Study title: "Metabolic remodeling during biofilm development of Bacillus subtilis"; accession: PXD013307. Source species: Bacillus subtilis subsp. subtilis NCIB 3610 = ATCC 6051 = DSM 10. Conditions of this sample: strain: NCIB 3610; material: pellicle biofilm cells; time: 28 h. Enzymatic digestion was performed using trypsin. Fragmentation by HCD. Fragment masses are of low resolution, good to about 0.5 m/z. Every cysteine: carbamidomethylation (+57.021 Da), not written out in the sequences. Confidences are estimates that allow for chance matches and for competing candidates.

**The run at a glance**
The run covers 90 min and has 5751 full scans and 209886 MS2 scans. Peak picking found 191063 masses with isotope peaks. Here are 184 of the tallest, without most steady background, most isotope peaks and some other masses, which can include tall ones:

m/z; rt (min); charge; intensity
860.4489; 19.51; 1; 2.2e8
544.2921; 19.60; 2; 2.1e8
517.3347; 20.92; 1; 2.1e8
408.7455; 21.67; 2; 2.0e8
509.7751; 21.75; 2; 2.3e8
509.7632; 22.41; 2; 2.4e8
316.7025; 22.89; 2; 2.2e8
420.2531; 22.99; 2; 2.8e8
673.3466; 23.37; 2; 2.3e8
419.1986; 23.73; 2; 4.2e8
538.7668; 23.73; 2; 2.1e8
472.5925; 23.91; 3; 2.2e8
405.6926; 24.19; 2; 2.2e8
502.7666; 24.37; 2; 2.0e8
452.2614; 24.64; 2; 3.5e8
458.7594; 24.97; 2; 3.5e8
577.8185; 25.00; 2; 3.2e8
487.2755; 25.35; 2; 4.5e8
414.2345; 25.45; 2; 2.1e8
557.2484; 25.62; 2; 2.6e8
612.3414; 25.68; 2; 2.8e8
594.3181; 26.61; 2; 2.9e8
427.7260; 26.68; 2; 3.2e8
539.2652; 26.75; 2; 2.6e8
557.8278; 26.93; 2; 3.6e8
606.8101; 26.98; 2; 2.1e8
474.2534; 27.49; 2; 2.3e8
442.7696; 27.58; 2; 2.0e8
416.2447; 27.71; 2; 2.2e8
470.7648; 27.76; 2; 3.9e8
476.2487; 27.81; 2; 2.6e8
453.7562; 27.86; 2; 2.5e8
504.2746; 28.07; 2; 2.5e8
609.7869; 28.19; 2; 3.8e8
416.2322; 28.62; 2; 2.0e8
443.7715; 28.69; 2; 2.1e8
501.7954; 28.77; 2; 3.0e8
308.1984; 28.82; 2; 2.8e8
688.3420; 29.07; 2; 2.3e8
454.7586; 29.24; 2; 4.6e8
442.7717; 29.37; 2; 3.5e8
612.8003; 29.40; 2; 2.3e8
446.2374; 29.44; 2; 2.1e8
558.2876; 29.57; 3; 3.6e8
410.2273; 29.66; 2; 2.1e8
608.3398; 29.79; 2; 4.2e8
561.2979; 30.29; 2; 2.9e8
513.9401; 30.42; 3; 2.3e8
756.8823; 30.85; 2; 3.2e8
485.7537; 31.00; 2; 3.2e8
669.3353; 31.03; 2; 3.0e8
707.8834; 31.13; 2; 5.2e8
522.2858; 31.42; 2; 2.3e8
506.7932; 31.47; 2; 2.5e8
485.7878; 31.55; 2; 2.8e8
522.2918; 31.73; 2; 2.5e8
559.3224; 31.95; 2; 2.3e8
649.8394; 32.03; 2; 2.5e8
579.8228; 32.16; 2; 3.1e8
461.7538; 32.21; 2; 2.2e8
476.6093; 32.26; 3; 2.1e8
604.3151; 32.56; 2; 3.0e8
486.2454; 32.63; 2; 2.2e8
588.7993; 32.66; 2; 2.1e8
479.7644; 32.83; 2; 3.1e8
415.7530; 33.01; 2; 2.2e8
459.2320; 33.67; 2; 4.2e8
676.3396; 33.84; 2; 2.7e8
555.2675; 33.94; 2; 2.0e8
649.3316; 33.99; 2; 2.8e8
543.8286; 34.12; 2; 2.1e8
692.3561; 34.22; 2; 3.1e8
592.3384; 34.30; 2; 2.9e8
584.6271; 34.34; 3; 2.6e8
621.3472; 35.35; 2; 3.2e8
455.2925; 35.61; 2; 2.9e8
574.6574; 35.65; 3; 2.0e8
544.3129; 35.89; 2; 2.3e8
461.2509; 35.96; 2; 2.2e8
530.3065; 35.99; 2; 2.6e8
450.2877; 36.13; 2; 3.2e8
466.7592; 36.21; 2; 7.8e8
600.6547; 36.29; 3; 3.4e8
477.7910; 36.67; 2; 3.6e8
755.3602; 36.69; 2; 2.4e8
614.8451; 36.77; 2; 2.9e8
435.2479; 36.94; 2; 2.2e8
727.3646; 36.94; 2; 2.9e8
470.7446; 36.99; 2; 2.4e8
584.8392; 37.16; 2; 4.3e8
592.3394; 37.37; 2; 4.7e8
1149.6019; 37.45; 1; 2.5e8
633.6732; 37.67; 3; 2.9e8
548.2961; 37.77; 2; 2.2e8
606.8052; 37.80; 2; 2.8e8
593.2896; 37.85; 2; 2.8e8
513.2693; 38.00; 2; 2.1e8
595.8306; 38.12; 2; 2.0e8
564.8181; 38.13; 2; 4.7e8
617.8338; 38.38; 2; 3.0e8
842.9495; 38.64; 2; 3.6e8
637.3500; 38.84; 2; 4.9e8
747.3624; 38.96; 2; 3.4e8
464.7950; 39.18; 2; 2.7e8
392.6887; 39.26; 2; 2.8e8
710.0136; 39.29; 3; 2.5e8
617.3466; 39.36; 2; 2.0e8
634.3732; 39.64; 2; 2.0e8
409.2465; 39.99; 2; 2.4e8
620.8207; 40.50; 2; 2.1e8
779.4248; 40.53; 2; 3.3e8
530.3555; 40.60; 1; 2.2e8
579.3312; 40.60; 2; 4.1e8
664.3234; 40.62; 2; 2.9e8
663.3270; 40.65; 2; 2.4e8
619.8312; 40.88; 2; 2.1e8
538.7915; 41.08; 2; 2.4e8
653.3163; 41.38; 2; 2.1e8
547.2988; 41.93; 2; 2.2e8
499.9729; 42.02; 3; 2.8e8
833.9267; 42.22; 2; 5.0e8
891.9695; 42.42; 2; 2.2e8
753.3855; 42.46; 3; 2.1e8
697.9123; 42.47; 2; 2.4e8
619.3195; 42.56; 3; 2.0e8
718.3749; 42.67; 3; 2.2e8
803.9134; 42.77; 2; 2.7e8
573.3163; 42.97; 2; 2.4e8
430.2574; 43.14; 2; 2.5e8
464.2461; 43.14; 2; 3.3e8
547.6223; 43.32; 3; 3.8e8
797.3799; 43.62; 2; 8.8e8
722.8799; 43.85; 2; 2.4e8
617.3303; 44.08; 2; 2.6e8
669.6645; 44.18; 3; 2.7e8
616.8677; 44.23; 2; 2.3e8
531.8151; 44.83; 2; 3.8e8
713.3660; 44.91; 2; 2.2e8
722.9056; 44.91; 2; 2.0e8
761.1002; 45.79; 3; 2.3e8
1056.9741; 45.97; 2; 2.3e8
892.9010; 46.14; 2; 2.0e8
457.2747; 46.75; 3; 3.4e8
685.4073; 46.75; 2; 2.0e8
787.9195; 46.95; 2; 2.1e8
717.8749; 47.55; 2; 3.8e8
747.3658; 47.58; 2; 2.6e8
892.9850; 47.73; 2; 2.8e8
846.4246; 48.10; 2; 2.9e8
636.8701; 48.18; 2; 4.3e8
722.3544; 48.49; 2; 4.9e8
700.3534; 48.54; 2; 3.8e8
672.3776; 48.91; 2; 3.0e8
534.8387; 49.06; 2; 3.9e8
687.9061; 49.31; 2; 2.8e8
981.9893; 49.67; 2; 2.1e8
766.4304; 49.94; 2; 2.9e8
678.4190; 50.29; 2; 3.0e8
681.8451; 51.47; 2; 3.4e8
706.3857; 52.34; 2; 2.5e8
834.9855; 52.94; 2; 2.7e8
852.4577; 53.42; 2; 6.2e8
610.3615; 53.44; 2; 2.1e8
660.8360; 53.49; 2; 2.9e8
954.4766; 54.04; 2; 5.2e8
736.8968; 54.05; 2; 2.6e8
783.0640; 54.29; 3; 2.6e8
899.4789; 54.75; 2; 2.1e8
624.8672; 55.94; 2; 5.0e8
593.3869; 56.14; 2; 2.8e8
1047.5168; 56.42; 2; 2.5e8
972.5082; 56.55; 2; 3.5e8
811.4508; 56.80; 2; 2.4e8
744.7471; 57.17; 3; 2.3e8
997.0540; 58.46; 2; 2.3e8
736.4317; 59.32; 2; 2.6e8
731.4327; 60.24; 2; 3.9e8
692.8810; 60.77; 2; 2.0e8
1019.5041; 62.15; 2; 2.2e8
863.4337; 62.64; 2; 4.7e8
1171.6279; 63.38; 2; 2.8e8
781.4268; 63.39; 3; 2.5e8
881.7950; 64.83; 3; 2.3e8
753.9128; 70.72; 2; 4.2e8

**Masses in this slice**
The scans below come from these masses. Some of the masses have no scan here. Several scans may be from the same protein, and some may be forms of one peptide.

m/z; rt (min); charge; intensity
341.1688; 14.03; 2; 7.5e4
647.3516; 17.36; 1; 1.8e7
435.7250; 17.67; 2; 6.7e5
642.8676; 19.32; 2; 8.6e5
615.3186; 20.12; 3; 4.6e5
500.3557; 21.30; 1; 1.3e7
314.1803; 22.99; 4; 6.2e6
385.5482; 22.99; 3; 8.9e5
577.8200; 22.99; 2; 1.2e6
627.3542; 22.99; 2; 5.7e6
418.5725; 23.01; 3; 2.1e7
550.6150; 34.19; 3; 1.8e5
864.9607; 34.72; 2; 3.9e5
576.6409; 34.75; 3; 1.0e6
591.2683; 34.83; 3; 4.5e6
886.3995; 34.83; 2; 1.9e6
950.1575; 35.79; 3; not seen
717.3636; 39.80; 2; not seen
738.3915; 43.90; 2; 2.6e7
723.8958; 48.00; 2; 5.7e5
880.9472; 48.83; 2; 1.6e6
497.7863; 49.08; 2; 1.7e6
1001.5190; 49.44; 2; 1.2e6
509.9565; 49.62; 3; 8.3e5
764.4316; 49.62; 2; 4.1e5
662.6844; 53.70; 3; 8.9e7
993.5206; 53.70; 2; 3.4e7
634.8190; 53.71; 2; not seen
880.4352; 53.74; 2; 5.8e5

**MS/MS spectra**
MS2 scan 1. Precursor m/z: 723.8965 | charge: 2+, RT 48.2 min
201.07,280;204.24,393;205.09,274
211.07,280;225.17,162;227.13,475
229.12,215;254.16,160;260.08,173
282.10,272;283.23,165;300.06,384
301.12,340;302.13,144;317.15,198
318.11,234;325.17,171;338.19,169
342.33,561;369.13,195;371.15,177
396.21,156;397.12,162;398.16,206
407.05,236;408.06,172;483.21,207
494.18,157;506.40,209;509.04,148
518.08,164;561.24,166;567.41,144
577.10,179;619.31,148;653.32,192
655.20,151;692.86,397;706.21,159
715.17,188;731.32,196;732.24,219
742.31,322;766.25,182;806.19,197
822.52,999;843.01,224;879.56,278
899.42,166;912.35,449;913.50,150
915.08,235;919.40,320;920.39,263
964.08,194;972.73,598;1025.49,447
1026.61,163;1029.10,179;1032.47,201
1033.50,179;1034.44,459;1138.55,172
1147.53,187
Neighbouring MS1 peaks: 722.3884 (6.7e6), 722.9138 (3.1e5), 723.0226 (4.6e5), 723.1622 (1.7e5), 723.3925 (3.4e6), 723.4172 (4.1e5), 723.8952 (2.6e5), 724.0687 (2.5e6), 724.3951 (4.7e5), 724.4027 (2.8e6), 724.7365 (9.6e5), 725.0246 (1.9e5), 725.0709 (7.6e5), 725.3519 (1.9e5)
Match: EAVINGMGLSVLSR with an M+1 precursor [low]
Marked peaks: {"300.06": "b3", "919.40": "y9", "201.07": "b2", "282.10": "b3-H2O", "731.32": "y7", "561.24": "y5"}

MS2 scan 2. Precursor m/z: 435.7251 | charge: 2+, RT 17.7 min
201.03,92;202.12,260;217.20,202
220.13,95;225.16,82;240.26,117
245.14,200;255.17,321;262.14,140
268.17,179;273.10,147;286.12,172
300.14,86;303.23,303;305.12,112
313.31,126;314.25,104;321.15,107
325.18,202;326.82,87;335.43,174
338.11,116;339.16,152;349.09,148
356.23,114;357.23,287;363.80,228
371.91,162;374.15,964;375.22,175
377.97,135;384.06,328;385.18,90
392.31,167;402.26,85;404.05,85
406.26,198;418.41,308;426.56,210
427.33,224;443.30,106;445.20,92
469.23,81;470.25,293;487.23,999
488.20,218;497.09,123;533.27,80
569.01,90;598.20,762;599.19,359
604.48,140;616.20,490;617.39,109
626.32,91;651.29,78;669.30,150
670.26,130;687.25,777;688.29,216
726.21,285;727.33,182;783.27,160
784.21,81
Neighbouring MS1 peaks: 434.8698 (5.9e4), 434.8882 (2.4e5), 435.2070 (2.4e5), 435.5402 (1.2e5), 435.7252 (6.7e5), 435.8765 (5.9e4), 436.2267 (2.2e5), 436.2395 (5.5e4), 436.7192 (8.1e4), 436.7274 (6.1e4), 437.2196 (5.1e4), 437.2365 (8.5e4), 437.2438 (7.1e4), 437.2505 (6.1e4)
Match: SGGAE[Dehydrated]LAQR [high]
Marked peaks: {"487.23": "y4", "374.15": "y3", "598.20": "y5", "599.19": "y5 13C", "384.06": "b5", "303.23": "y2", "726.21": "y7", "202.12": "b3", "363.80": "y7++", "488.20": "y4 13C", "375.22": "y3 13C", "392.31": "y8++", "783.27": "y8", "669.30": "y6", "273.10": "b4", "497.09": "b6", "385.18": "b5 13C", "784.21": "y8 13C", "651.29": "y6-H2O"}

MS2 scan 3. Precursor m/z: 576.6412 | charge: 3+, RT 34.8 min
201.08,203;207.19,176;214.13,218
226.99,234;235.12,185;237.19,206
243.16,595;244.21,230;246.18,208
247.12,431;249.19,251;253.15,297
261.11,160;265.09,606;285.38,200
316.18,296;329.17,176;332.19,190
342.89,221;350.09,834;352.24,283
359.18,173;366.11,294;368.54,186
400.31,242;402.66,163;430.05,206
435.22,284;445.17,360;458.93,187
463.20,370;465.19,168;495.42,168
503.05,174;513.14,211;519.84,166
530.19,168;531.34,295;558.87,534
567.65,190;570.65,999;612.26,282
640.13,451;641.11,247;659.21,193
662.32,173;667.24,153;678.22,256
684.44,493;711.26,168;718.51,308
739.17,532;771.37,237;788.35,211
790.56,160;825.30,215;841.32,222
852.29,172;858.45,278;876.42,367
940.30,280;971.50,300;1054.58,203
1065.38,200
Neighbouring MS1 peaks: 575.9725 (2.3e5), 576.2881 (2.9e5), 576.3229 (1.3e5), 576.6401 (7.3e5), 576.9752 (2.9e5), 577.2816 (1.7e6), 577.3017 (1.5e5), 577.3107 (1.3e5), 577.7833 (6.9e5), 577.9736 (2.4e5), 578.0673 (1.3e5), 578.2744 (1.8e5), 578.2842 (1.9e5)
Match: EYLDHVLSSNGLRPK [very high]
Marked peaks: {"265.09": "a2", "684.44": "y6", "718.51": "y13++", "971.50": "y9", "858.45": "y8", "400.31": "y3", "771.37": "y7", "342.89": "y6++", "430.05": "y8++", "662.32": "y12++"}

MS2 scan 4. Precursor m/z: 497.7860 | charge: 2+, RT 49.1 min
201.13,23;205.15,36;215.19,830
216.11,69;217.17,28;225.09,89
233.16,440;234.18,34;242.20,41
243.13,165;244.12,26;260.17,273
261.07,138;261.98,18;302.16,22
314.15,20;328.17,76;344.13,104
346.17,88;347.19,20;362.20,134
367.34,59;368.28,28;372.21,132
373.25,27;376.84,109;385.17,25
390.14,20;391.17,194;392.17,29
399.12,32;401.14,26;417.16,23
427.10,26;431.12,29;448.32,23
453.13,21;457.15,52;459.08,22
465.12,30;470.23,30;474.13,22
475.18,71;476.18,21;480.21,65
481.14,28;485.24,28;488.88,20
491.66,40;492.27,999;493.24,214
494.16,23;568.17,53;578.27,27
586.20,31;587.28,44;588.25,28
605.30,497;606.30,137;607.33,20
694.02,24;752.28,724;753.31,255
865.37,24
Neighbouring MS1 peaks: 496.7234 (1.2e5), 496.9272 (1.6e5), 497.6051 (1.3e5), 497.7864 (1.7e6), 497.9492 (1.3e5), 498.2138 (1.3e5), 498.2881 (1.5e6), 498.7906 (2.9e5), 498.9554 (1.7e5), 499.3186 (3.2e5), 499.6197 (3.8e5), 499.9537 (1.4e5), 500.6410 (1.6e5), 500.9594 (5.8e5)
Match: EIFITMLK [low]; alternatively EIFLTMLK [low]
The sequence fits with Ile and with Leu.
Marked peaks, assuming the first: {"492.27": "y4", "215.19": "a2", "752.28": "y6", "605.30": "y5", "260.17": "y2", "753.31": "y6 13C", "493.24": "y4 13C", "391.17": "y3", "243.13": "b2", "606.30": "y5 13C", "362.20": "a3", "372.21": "b3-H2O", "376.84": "y6++", "225.09": "b2-H2O", "242.20": "y2-H2O", "586.20": "b5-H2O", "392.17": "y3 13C", "485.24": "b4-H2O", "390.14": "b3"}

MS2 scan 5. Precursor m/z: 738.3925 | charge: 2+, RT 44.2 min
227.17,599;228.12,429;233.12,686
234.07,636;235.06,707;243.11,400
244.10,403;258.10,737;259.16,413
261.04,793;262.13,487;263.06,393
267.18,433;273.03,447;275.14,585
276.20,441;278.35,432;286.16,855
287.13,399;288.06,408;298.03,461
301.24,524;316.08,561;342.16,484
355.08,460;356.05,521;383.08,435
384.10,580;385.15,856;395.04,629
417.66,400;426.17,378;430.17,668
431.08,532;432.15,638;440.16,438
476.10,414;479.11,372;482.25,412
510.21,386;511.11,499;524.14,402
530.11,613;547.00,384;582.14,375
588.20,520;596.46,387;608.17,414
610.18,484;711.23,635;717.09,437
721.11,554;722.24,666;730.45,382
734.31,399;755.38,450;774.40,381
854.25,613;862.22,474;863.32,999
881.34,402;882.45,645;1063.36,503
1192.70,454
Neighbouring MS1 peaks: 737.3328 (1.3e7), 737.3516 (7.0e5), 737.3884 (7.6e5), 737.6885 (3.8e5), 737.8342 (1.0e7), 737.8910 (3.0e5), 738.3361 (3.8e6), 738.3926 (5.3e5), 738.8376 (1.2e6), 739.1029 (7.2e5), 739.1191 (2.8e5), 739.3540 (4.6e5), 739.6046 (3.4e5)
Match: no reliable match

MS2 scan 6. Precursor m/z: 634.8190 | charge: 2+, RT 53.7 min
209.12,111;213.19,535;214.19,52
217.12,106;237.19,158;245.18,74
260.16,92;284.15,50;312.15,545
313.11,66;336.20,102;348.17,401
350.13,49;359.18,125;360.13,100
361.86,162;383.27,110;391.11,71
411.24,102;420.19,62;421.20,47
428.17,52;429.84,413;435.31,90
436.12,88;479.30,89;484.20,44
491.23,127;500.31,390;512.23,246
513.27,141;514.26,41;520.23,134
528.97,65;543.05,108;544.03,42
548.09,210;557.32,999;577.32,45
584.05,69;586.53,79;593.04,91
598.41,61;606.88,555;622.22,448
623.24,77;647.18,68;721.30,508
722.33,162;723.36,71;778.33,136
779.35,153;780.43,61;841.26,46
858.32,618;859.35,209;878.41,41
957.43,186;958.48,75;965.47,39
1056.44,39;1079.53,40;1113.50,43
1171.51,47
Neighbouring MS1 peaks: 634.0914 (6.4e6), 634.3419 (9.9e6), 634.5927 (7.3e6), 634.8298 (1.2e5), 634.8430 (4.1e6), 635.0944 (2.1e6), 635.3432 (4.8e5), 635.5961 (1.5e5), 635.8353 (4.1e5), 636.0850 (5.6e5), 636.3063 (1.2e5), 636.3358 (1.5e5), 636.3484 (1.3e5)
Match: PDVVHVMMQGR [very high]
Marked peaks: {"858.32": "y7", "312.15": "b3", "213.19": "b2", "721.30": "y6", "622.22": "y5", "429.84": "y7++", "859.35": "y7 13C", "957.43": "y8", "722.33": "y6 13C", "778.33": "b7", "491.23": "y4", "383.27": "a4", "411.24": "b4", "360.13": "y3", "479.30": "y8++", "623.24": "y5 13C", "958.48": "y8 13C", "647.18": "b6", "528.97": "y9++", "284.15": "a3", "1171.51": "y10", "841.26": "y7-NH3", "1056.44": "y9"}

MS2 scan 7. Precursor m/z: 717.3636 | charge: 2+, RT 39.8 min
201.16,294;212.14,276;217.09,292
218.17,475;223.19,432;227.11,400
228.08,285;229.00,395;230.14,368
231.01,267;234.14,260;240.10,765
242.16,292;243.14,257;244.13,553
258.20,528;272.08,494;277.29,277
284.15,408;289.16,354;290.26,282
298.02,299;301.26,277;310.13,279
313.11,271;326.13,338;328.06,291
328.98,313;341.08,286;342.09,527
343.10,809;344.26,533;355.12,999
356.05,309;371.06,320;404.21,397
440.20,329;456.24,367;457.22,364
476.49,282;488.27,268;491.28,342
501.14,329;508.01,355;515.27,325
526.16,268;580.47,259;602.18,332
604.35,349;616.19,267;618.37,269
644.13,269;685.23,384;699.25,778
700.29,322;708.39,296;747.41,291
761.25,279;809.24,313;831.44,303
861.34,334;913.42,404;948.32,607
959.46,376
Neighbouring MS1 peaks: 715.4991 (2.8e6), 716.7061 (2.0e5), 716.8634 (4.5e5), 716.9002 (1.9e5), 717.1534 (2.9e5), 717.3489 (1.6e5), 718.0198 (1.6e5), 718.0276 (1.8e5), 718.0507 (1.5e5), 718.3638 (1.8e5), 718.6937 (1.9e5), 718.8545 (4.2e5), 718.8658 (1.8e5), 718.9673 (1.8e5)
Match: unidentified

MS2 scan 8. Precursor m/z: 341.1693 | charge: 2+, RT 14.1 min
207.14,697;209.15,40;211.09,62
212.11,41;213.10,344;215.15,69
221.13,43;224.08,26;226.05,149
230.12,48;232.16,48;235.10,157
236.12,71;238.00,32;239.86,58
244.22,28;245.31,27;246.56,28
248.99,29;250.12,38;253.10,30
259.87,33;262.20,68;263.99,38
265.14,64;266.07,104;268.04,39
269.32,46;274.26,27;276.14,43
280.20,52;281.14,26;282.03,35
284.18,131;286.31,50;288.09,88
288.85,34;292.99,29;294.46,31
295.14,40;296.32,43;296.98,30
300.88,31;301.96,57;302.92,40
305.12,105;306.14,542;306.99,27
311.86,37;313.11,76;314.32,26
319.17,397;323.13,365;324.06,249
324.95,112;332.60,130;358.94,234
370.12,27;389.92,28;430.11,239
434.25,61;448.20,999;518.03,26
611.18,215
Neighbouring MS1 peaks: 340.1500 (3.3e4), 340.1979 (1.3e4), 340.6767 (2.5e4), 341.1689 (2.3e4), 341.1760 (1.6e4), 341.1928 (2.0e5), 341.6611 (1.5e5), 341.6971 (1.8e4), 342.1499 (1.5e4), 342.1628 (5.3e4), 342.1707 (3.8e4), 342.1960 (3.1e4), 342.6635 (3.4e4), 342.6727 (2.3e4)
Match: not identified

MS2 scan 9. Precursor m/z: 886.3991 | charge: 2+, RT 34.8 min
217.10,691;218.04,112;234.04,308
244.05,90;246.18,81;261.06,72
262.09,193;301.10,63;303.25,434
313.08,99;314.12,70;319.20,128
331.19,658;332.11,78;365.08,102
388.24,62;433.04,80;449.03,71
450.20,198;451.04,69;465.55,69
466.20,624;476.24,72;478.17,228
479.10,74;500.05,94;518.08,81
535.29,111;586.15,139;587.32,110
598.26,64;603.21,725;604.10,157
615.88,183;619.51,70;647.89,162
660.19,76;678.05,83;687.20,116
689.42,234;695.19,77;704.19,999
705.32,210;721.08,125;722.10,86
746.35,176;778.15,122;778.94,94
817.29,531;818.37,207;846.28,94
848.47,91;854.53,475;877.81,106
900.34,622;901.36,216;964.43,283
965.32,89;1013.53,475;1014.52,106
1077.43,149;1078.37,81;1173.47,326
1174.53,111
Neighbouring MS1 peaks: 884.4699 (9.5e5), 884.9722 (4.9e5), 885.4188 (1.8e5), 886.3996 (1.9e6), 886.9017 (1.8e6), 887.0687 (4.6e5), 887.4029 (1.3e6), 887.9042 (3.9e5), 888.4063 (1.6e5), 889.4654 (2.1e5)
Match: SENFGCLM[Oxidation]ITHYQR [very high]
Marked peaks: {"704.19": "y5", "603.21": "y4", "217.10": "b2", "331.19": "b3", "466.20": "y3", "817.29": "y6", "303.25": "y2", "964.43": "y7", "478.17": "b4", "705.32": "y5 13C", "818.37": "y6 13C", "450.20": "a4", "647.89": "y10++", "604.10": "y4 13C", "1077.43": "y8", "586.15": "y4-NH3", "687.20": "y5-NH3", "535.29": "b5", "313.08": "b3-H2O", "965.32": "y7 13C", "678.05": "b6-NH3", "518.08": "b5-NH3", "1078.37": "y8 13C", "695.19": "b6", "479.10": "b4 13C", "449.03": "y3-NH3", "619.51": "y9++"}

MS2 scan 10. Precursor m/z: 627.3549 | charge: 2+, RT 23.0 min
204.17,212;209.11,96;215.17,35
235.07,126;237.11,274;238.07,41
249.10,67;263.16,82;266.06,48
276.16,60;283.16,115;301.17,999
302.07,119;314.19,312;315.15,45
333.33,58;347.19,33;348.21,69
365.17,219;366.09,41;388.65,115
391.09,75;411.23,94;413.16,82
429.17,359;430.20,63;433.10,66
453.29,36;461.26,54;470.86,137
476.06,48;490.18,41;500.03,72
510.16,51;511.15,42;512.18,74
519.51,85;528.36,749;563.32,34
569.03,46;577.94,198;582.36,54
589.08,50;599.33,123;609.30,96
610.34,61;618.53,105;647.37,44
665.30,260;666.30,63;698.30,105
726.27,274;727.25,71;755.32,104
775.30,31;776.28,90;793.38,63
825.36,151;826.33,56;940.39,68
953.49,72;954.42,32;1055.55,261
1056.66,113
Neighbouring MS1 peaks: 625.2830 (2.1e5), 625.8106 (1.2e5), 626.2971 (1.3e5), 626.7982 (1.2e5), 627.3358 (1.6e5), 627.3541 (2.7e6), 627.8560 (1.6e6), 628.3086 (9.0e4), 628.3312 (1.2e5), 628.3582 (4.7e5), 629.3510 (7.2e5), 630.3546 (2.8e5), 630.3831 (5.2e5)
Match: VVDFQHVKPGK [very high]
Marked peaks: {"301.17": "y3", "528.36": "y5", "429.17": "y4", "314.19": "b3", "726.27": "b6", "1055.55": "y9", "665.30": "y6", "204.17": "y2", "577.94": "y10++", "825.36": "b7", "470.86": "y8++", "283.16": "y3-H2O", "1056.66": "y9 13C", "698.30": "a6", "618.53": "p-H2O++", "411.23": "y4-H2O", "413.16": "b7++", "953.49": "b8", "727.25": "b6 13C", "666.30": "y6 13C", "430.20": "y4 13C", "793.38": "y7", "333.33": "y6++", "826.33": "b7 13C", "461.26": "b4", "647.37": "y6-H2O", "954.42": "b8 13C"}

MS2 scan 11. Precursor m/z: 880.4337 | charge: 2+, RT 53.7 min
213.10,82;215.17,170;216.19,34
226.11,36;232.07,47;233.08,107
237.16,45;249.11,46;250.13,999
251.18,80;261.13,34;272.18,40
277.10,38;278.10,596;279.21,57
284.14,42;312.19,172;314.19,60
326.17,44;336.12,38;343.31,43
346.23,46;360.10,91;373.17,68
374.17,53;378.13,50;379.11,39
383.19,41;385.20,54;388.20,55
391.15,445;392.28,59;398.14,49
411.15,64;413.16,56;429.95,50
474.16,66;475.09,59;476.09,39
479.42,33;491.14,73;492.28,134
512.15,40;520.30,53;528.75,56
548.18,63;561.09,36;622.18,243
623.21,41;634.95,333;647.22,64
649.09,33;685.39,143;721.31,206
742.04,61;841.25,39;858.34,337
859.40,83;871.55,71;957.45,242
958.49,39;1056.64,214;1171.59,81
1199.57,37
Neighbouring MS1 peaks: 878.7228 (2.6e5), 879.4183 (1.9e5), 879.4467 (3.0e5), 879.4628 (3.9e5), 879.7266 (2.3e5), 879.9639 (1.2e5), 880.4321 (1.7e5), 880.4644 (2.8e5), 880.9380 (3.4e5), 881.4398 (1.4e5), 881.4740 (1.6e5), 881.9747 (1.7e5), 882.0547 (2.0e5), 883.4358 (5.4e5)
Relative to scan 6, the neutral mass is about 491.23 Da heavier. Shared peaks include that scan's y4, y5, y6, y7, y8, y9, y9++ and y10.
Match: NYITPDVVHVMMQGR [very high]
Marked peaks: {"250.13": "a2", "278.10": "b2", "391.15": "b3", "858.34": "y7", "634.95": "y11++", "622.18": "y5", "957.45": "y8", "1056.64": "y9", "721.31": "y6", "215.17": "y2-NH3", "685.39": "y12++", "492.28": "b4", "360.10": "y3", "859.40": "y7 13C", "1171.59": "y10", "491.14": "y4", "373.17": "b3-H2O", "742.04": "y13++", "392.28": "b3 13C", "528.75": "y9++", "232.07": "y2", "623.21": "y5 13C", "958.49": "y8 13C", "261.13": "b2-NH3"}

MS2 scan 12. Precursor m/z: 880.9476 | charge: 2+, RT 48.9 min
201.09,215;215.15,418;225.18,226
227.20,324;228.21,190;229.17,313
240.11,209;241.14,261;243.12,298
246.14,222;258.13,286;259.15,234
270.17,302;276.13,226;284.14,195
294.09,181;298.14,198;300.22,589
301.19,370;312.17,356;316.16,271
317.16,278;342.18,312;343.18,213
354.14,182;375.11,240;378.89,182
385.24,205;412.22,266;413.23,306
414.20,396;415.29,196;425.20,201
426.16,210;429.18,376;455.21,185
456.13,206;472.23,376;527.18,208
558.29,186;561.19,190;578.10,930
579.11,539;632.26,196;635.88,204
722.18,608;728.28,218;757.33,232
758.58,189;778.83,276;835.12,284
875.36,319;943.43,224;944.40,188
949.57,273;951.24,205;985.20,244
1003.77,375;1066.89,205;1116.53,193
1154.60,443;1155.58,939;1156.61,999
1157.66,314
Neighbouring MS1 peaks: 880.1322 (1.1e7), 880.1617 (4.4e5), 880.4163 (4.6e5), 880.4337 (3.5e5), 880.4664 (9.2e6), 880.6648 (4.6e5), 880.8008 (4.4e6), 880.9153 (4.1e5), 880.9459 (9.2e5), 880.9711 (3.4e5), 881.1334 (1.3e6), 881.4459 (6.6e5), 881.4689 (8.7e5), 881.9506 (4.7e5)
Match: EISISDLQNEAWVTR [very high]
Marked peaks: {"215.15": "a2", "1003.77": "y8", "312.17": "b3-H2O", "875.36": "y7", "243.12": "b2", "258.13": "y2-H2O", "375.11": "y3", "225.18": "b2-H2O", "276.13": "y2", "425.20": "b4-H2O", "632.26": "y5", "1116.53": "y9", "561.19": "y4"}

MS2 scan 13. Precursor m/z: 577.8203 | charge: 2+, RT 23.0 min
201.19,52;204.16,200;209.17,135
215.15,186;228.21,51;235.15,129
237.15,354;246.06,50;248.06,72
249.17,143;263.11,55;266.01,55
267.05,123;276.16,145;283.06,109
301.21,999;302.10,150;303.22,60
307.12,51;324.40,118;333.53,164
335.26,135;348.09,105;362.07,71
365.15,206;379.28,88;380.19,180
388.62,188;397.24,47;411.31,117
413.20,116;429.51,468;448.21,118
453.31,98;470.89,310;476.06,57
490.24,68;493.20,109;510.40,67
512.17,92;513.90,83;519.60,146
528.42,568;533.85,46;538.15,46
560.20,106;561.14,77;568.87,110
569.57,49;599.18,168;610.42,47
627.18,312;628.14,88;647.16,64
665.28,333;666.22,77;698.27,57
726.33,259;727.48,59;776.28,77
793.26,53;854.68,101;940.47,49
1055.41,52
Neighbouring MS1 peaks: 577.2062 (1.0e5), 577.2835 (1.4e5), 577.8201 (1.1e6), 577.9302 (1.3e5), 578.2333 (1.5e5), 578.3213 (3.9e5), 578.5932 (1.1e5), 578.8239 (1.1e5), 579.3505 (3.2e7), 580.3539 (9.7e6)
Compared with scan 10, the neutral mass is about 99.07 Da lighter. The two peak together, so the shorter may have broken off the longer in the ion source. Shared peaks include that scan's y2, y3, y5, y6 and y8++. Shifted by that mass: that scan's b3 to 215.15 (b2 here), b4 to 362.07 (b3 here), b6 to 627.18 (b5 here), b7 to 726.33 (b6 here).
Match: VDFQHVKPGK [very high]
Marked peaks: {"301.21": "y3", "528.42": "y5", "665.28": "y6", "627.18": "b5", "470.89": "y8++", "726.33": "b6", "204.16": "y2", "215.15": "b2", "411.31": "y4-H2O", "568.87": "p-H2O++", "628.14": "b5 13C", "666.22": "y6 13C", "362.07": "b3", "490.24": "b4", "510.40": "y5-H2O", "727.48": "b6 13C", "940.47": "y8", "397.24": "y7++", "610.42": "b5-NH3"}

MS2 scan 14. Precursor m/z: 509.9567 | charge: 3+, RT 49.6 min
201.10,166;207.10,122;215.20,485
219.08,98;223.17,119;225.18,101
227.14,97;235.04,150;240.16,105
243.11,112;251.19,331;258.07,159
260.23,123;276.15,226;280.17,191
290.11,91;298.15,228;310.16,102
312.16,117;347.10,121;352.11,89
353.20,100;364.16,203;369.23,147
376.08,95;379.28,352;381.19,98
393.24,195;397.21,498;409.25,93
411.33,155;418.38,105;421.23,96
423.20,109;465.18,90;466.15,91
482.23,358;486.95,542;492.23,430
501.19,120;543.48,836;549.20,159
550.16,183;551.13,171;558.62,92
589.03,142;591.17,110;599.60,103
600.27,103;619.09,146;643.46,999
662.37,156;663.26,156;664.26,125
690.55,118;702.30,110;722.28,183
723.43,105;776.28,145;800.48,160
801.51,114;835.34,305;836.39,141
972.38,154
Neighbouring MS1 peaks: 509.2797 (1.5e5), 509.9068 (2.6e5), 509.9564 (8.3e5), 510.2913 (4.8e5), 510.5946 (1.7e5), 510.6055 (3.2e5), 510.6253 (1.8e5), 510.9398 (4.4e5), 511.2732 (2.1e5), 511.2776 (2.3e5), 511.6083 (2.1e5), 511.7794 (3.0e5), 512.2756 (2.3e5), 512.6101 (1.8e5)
Match: EISILHINNFSLK [very high]
Marked peaks: {"643.46": "y11++", "543.48": "y9++", "486.95": "y8++", "215.20": "a2", "835.34": "y7", "722.28": "y6", "972.38": "y8", "836.39": "y7 13C", "260.23": "y2", "347.10": "y3 or b6++", "312.16": "b3-H2O", "243.11": "b2", "723.43": "y6 13C", "418.38": "y7++", "225.18": "b2-H2O"}

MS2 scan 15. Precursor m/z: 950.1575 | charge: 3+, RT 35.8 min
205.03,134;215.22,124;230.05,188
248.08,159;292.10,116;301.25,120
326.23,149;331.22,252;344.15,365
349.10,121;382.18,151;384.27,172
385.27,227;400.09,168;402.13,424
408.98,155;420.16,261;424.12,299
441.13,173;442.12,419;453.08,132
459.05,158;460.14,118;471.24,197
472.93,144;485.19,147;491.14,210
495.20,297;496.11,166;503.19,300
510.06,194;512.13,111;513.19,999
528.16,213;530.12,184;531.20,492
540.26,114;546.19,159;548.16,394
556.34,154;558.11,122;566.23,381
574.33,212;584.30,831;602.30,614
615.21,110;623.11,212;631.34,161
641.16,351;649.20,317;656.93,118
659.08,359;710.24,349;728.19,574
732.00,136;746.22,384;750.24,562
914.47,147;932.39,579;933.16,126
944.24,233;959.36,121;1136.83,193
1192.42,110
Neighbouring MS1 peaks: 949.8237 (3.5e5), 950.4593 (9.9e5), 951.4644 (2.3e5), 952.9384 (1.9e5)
Match: not identified

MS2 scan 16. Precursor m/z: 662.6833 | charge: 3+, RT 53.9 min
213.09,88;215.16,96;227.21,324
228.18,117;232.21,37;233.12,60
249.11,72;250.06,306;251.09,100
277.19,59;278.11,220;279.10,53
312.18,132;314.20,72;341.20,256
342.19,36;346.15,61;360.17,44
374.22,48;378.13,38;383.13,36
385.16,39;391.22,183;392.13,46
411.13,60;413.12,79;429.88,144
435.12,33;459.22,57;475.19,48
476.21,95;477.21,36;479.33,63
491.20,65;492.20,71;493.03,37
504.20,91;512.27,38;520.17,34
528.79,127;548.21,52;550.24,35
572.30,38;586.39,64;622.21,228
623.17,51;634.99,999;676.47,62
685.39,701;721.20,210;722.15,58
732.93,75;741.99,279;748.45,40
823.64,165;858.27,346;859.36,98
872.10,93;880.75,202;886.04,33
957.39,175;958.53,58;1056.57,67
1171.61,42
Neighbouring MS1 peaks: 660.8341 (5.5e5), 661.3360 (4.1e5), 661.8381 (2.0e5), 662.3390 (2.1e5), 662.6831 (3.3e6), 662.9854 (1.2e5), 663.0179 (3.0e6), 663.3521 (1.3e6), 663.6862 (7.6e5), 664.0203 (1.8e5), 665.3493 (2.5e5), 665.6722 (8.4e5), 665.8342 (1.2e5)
Compared with scan 11, the neutral mass is about 226.18 Da heavier. The two peak together, so the shorter may have broken off the longer in the ion source. Recurring here: scan 11's y7, y8, y9, y9++, y10, y11++, y12++ and y13++. Shifted by that mass: scan 11's b2 to 504.20 (b4 here).
Match: LLNYITPDVVHVMMQGR [very high]
Marked peaks: {"634.99": "y11++", "685.39": "y12++", "858.27": "y7", "227.21": "b2", "741.99": "y13++", "341.20": "b3", "622.21": "y5", "721.20": "y6", "880.75": "y15++", "391.22": "y10+++", "957.39": "y8", "823.64": "y14++", "429.88": "y7++", "528.79": "y9++", "859.36": "y7 13C", "476.21": "a4", "504.20": "b4", "1056.57": "y9", "491.20": "y4", "586.39": "y10++", "479.33": "y8++", "722.15": "y6 13C", "958.53": "y8 13C", "623.17": "y5 13C", "360.17": "y3", "1171.61": "y10", "748.45": "b13++", "232.21": "y2"}

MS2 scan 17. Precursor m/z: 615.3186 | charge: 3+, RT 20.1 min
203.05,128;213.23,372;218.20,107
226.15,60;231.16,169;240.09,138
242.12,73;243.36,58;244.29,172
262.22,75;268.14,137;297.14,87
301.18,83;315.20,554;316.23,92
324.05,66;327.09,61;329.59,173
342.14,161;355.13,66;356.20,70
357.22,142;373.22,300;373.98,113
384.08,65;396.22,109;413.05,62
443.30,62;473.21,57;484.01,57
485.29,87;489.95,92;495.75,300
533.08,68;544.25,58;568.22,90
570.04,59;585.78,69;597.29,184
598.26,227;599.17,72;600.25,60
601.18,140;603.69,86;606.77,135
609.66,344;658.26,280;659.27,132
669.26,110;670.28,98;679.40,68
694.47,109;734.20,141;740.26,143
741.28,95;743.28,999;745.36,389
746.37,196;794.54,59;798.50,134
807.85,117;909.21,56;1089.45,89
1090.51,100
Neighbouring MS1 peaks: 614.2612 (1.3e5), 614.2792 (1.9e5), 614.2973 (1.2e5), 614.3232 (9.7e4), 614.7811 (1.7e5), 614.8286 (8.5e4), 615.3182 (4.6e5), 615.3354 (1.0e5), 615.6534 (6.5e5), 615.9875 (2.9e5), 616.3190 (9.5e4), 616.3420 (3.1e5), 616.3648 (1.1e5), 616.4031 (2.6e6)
Match: ETEPGIKGDTASGGTKPAK [very high]
Marked peaks: {"743.28": "y16++", "315.20": "y3", "745.36": "y8", "495.75": "y16+++", "373.22": "y8++", "658.26": "y7", "746.37": "y8 13C", "231.16": "b2", "342.14": "b3-H2O", "601.18": "y6", "659.27": "y7 13C", "203.05": "a2", "807.85": "y17++", "694.47": "y15++", "218.20": "y2", "1089.45": "y12", "297.14": "y3-H2O", "443.30": "y4", "544.25": "y5"}

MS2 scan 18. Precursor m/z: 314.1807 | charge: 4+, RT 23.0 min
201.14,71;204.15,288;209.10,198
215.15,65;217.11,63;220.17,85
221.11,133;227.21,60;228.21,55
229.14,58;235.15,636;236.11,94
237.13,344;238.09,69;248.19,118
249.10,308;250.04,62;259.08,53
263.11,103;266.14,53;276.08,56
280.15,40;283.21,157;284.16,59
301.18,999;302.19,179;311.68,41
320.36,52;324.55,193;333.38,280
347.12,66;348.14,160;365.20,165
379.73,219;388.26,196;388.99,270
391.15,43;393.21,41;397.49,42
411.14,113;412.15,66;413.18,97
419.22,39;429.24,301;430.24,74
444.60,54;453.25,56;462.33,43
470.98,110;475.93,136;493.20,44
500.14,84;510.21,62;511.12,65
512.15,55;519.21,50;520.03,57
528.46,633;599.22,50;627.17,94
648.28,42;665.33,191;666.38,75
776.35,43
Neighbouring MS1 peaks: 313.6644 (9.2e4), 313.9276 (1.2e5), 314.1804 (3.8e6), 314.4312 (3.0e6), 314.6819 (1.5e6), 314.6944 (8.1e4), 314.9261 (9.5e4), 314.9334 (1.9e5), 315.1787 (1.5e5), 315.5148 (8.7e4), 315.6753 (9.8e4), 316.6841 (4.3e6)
Same neutral mass as scan 10, at another charge and at about the same time. Recurring here: that scan's b7++, y2, y3, y4, y6, y6++ and y8++.
Match: VVDFQHVKPGK [very high]
Marked peaks: {"301.18": "y3", "528.46": "y9++", "429.24": "y4", "204.15": "y2", "333.38": "y6++", "665.33": "y6", "283.21": "y3-H2O", "470.98": "y8++", "413.18": "b7++", "666.38": "y6 13C", "430.24": "y4 13C"}

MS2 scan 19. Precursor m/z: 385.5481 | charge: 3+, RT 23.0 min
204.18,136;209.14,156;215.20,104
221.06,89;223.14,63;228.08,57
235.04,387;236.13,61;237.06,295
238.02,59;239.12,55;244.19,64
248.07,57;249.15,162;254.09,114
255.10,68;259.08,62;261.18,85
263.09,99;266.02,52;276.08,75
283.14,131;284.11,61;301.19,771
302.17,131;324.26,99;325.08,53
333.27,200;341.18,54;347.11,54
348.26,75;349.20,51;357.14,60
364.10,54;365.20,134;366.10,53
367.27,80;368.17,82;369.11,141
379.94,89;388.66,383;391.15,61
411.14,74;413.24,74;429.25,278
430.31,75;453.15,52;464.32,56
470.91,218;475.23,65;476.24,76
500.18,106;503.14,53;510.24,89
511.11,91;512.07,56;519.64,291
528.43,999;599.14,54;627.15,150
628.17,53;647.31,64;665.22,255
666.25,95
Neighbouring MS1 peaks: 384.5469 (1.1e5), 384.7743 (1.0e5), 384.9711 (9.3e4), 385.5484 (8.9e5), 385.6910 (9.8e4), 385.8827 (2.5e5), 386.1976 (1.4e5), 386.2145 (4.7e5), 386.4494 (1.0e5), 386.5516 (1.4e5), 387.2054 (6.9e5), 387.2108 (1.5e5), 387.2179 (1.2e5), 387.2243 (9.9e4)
Same neutral mass as scan 13, at another charge and at about the same time. The peaks in common include scan 13's b2, b5, y2, y3, y6 and y8++.
Match: VDFQHVKPGK [very high]
Marked peaks: {"528.43": "y5 or y9++", "301.19": "y3", "429.25": "y4", "665.22": "y6", "470.91": "y8++", "333.27": "y6++", "627.15": "b5", "204.18": "y2", "283.14": "y3-H2O", "215.20": "b2", "666.25": "y6 13C", "430.31": "y4 13C", "628.17": "b5 13C"}

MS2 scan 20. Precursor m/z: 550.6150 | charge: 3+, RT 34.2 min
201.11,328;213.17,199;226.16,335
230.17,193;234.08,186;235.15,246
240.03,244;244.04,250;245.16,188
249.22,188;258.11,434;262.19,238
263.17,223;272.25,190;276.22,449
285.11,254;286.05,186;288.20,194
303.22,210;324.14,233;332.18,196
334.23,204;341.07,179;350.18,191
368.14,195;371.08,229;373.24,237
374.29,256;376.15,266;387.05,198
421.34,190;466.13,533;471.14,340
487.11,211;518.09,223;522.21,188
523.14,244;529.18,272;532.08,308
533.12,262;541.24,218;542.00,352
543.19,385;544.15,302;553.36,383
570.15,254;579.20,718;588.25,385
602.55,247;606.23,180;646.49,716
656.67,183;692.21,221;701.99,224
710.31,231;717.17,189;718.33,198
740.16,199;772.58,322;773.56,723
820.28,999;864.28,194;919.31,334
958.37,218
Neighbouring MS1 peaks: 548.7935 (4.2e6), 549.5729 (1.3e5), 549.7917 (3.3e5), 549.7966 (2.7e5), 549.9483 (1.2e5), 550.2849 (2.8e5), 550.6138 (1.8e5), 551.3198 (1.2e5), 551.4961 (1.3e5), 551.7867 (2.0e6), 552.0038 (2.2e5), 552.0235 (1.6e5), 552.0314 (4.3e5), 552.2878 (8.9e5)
Match: HFTTTPTGDILYQR [very high]
Marked peaks: {"579.20": "y4", "466.13": "y3", "588.25": "b5", "532.08": "y9++", "570.15": "b5-H2O", "285.11": "b2", "244.04": "b4++", "692.21": "y5", "958.37": "b9", "487.11": "b4", "303.22": "y2", "368.14": "b3-H2O", "864.28": "y7"}

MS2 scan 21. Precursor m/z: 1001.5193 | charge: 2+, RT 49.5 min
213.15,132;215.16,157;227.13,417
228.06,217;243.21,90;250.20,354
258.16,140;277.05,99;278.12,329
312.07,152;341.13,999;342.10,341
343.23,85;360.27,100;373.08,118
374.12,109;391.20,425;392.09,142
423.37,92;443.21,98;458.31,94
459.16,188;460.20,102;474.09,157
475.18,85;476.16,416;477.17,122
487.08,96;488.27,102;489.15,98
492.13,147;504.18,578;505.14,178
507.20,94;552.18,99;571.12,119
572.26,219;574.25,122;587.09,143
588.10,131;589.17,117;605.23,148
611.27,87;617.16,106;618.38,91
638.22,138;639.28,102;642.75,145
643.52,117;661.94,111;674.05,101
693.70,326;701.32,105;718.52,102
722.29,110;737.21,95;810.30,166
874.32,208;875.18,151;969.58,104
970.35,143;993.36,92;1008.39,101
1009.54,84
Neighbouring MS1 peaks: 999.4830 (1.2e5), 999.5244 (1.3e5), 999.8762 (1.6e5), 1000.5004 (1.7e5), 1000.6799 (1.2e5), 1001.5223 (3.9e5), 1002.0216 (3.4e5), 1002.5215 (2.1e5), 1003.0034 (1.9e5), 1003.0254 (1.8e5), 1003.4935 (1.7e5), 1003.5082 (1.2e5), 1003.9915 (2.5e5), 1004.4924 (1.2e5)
Relative to scan 16, this peptide measures about 16.00 Da heavier. The peaks in common include that scan's b2, b3, b4 and y3. Shifted by that mass, divided by the ion's charge: scan 16's y4 to 507.20, y5 to 638.22, y6 to 737.21, y7 to 874.32, y11++ to 642.75.
Match: LLNYITPDVVHVMM[Oxidation]QGR [moderate]; alternatively LLNYITPDVVHVM[Oxidation]MQGR [very low]
Localization is not certain.
Marked peaks, assuming the first: {"341.13": "b3", "504.18": "b4", "227.13": "b2", "476.16": "a4", "693.70": "y12++", "874.32": "y7", "505.14": "b4 13C", "875.18": "y7 13C", "642.75": "y11++", "638.22": "y5", "617.16": "b5", "701.32": "b6-NH3", "718.52": "b6", "360.27": "y3", "487.08": "b4-NH3 or y8++", "737.21": "y6", "507.20": "y4"}

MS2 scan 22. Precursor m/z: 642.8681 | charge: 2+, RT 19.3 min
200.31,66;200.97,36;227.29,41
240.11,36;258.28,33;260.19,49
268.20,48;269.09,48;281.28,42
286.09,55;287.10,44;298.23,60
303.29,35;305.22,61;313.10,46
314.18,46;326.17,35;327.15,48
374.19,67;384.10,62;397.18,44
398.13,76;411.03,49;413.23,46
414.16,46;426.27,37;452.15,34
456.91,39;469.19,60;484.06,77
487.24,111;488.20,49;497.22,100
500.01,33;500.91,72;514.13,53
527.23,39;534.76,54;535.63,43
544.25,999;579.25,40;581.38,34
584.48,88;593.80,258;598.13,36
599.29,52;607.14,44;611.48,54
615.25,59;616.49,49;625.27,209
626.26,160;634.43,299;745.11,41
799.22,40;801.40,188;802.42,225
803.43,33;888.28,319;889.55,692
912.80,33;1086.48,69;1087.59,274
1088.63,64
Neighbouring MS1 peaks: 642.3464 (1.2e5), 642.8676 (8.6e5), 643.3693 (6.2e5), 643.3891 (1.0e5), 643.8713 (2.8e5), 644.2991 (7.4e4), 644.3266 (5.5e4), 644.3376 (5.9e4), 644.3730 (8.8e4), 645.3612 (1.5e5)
Relative to scan 2, the neutral mass is about 414.29 Da heavier. Shared peaks include scan 2's y2, y3 and y4.
Match: VVK[Butyryl]SGGAELAQR [high]
Marked peaks: {"544.25": "y10++", "888.28": "y9", "593.80": "y11++", "801.40": "y8", "487.24": "y4", "584.48": "y11-H2O++", "1086.48": "y10", "374.19": "y3", "469.19": "y4-H2O", "286.09": "y2-NH3", "599.29": "y5-NH3", "488.20": "y4 13C", "397.18": "b3", "303.29": "y2", "581.38": "b6-NH3"}

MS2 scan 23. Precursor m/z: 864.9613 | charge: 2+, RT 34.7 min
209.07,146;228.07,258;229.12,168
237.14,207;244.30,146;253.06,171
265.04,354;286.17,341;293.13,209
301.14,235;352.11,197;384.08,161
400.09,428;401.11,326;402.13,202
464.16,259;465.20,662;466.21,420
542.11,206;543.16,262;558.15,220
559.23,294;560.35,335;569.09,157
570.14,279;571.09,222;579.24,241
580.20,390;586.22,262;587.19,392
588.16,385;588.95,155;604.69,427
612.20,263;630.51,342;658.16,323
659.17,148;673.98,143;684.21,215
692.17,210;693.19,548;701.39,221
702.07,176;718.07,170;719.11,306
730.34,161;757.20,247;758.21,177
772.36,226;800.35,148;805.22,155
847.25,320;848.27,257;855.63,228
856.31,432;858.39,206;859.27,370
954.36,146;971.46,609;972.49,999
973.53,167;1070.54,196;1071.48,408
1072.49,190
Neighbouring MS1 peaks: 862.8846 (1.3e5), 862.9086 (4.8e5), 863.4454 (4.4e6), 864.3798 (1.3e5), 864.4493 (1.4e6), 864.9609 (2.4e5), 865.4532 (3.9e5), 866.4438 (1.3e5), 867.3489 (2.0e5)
Match: EYLDHVLSSNGLRPK with an M+1 precursor [moderate]; alternatively EYLDHVLSSN[Deamidated]GLRPK [very low]
The 1 Da shift has two readings: isotope or deamidation.
Marked peaks, assuming the first: {"971.46": "y9", "400.09": "y3", "604.69": "y11++", "265.04": "a2", "658.16": "b5", "570.14": "y5", "757.20": "b6", "855.63": "p-H2O++", "684.21": "y6", "293.13": "b2", "858.39": "y8", "1070.54": "y10", "659.17": "b5 13C", "244.30": "y2"}

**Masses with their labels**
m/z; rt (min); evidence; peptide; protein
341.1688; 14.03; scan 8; unlabelled; -
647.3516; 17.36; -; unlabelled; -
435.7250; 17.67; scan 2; SGGAE[Dehydrated]LAQR; sufC
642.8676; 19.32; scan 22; VVK[Butyryl]SGGAELAQR; sufC
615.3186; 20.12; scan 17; ETEPGIKGDTASGGTKPAK; efp
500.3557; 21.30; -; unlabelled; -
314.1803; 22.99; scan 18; VVDFQHVKPGK; efp
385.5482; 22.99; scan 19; VDFQHVKPGK; efp
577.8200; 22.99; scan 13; VDFQHVKPGK; efp
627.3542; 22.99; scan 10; VVDFQHVKPGK; efp
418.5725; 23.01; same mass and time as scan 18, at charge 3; VVDFQHVKPGK; efp
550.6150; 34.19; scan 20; HFTTTPTGDILYQR; cysL
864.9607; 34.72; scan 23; EYLDHVLSSNGLRPK with an M+1 precursor (uncertain); cysL
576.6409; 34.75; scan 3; EYLDHVLSSNGLRPK; cysL
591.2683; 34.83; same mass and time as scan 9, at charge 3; SENFGCLM[Oxidation]ITHYQR; sufC
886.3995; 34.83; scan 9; SENFGCLM[Oxidation]ITHYQR; sufC
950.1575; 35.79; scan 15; unlabelled; -
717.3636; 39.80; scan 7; unlabelled; -
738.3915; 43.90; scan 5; unlabelled; -
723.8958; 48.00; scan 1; EAVINGMGLSVLSR with an M+1 precursor (only a guess); cysL, if the peptide is right
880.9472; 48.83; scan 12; EISISDLQNEAWVTR; cysL
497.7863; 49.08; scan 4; EIFITMLK (I or L uncertain); cysL
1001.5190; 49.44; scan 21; LLNYITPDVVHVMM[Oxidation]QGR (site uncertain); sufC
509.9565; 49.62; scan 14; EISILHINNFSLK; cysL
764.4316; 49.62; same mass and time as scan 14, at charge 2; EISILHINNFSLK; cysL
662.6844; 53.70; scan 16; LLNYITPDVVHVMMQGR; sufC
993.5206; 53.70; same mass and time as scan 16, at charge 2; LLNYITPDVVHVMMQGR; sufC
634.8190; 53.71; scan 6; PDVVHVMMQGR; sufC
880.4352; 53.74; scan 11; NYITPDVVHVMMQGR; sufC

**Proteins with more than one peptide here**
- Scans 2, 6, 9, 11, 16, 21 and 22: 6 peptides of Vegetative protein 296 (sufC, P80866). These scans cover residues 195-237 of its 261 residues.
- Scans 3, 4, 12, 14, 20 and 23: 5 peptides of HTH-type transcriptional regulator CysL (cysL, P39647). These scans cover residues 54-67, 180-194, 202-216, 253-265 and 283-290 of its 299 residues. Scan 1 may belong here too.
- Scans 10, 13, 17, 18 and 19: 3 peptides of Elongation factor P (efp, P49778). These scans cover residues 22-32 and 135-153 of its 185 residues.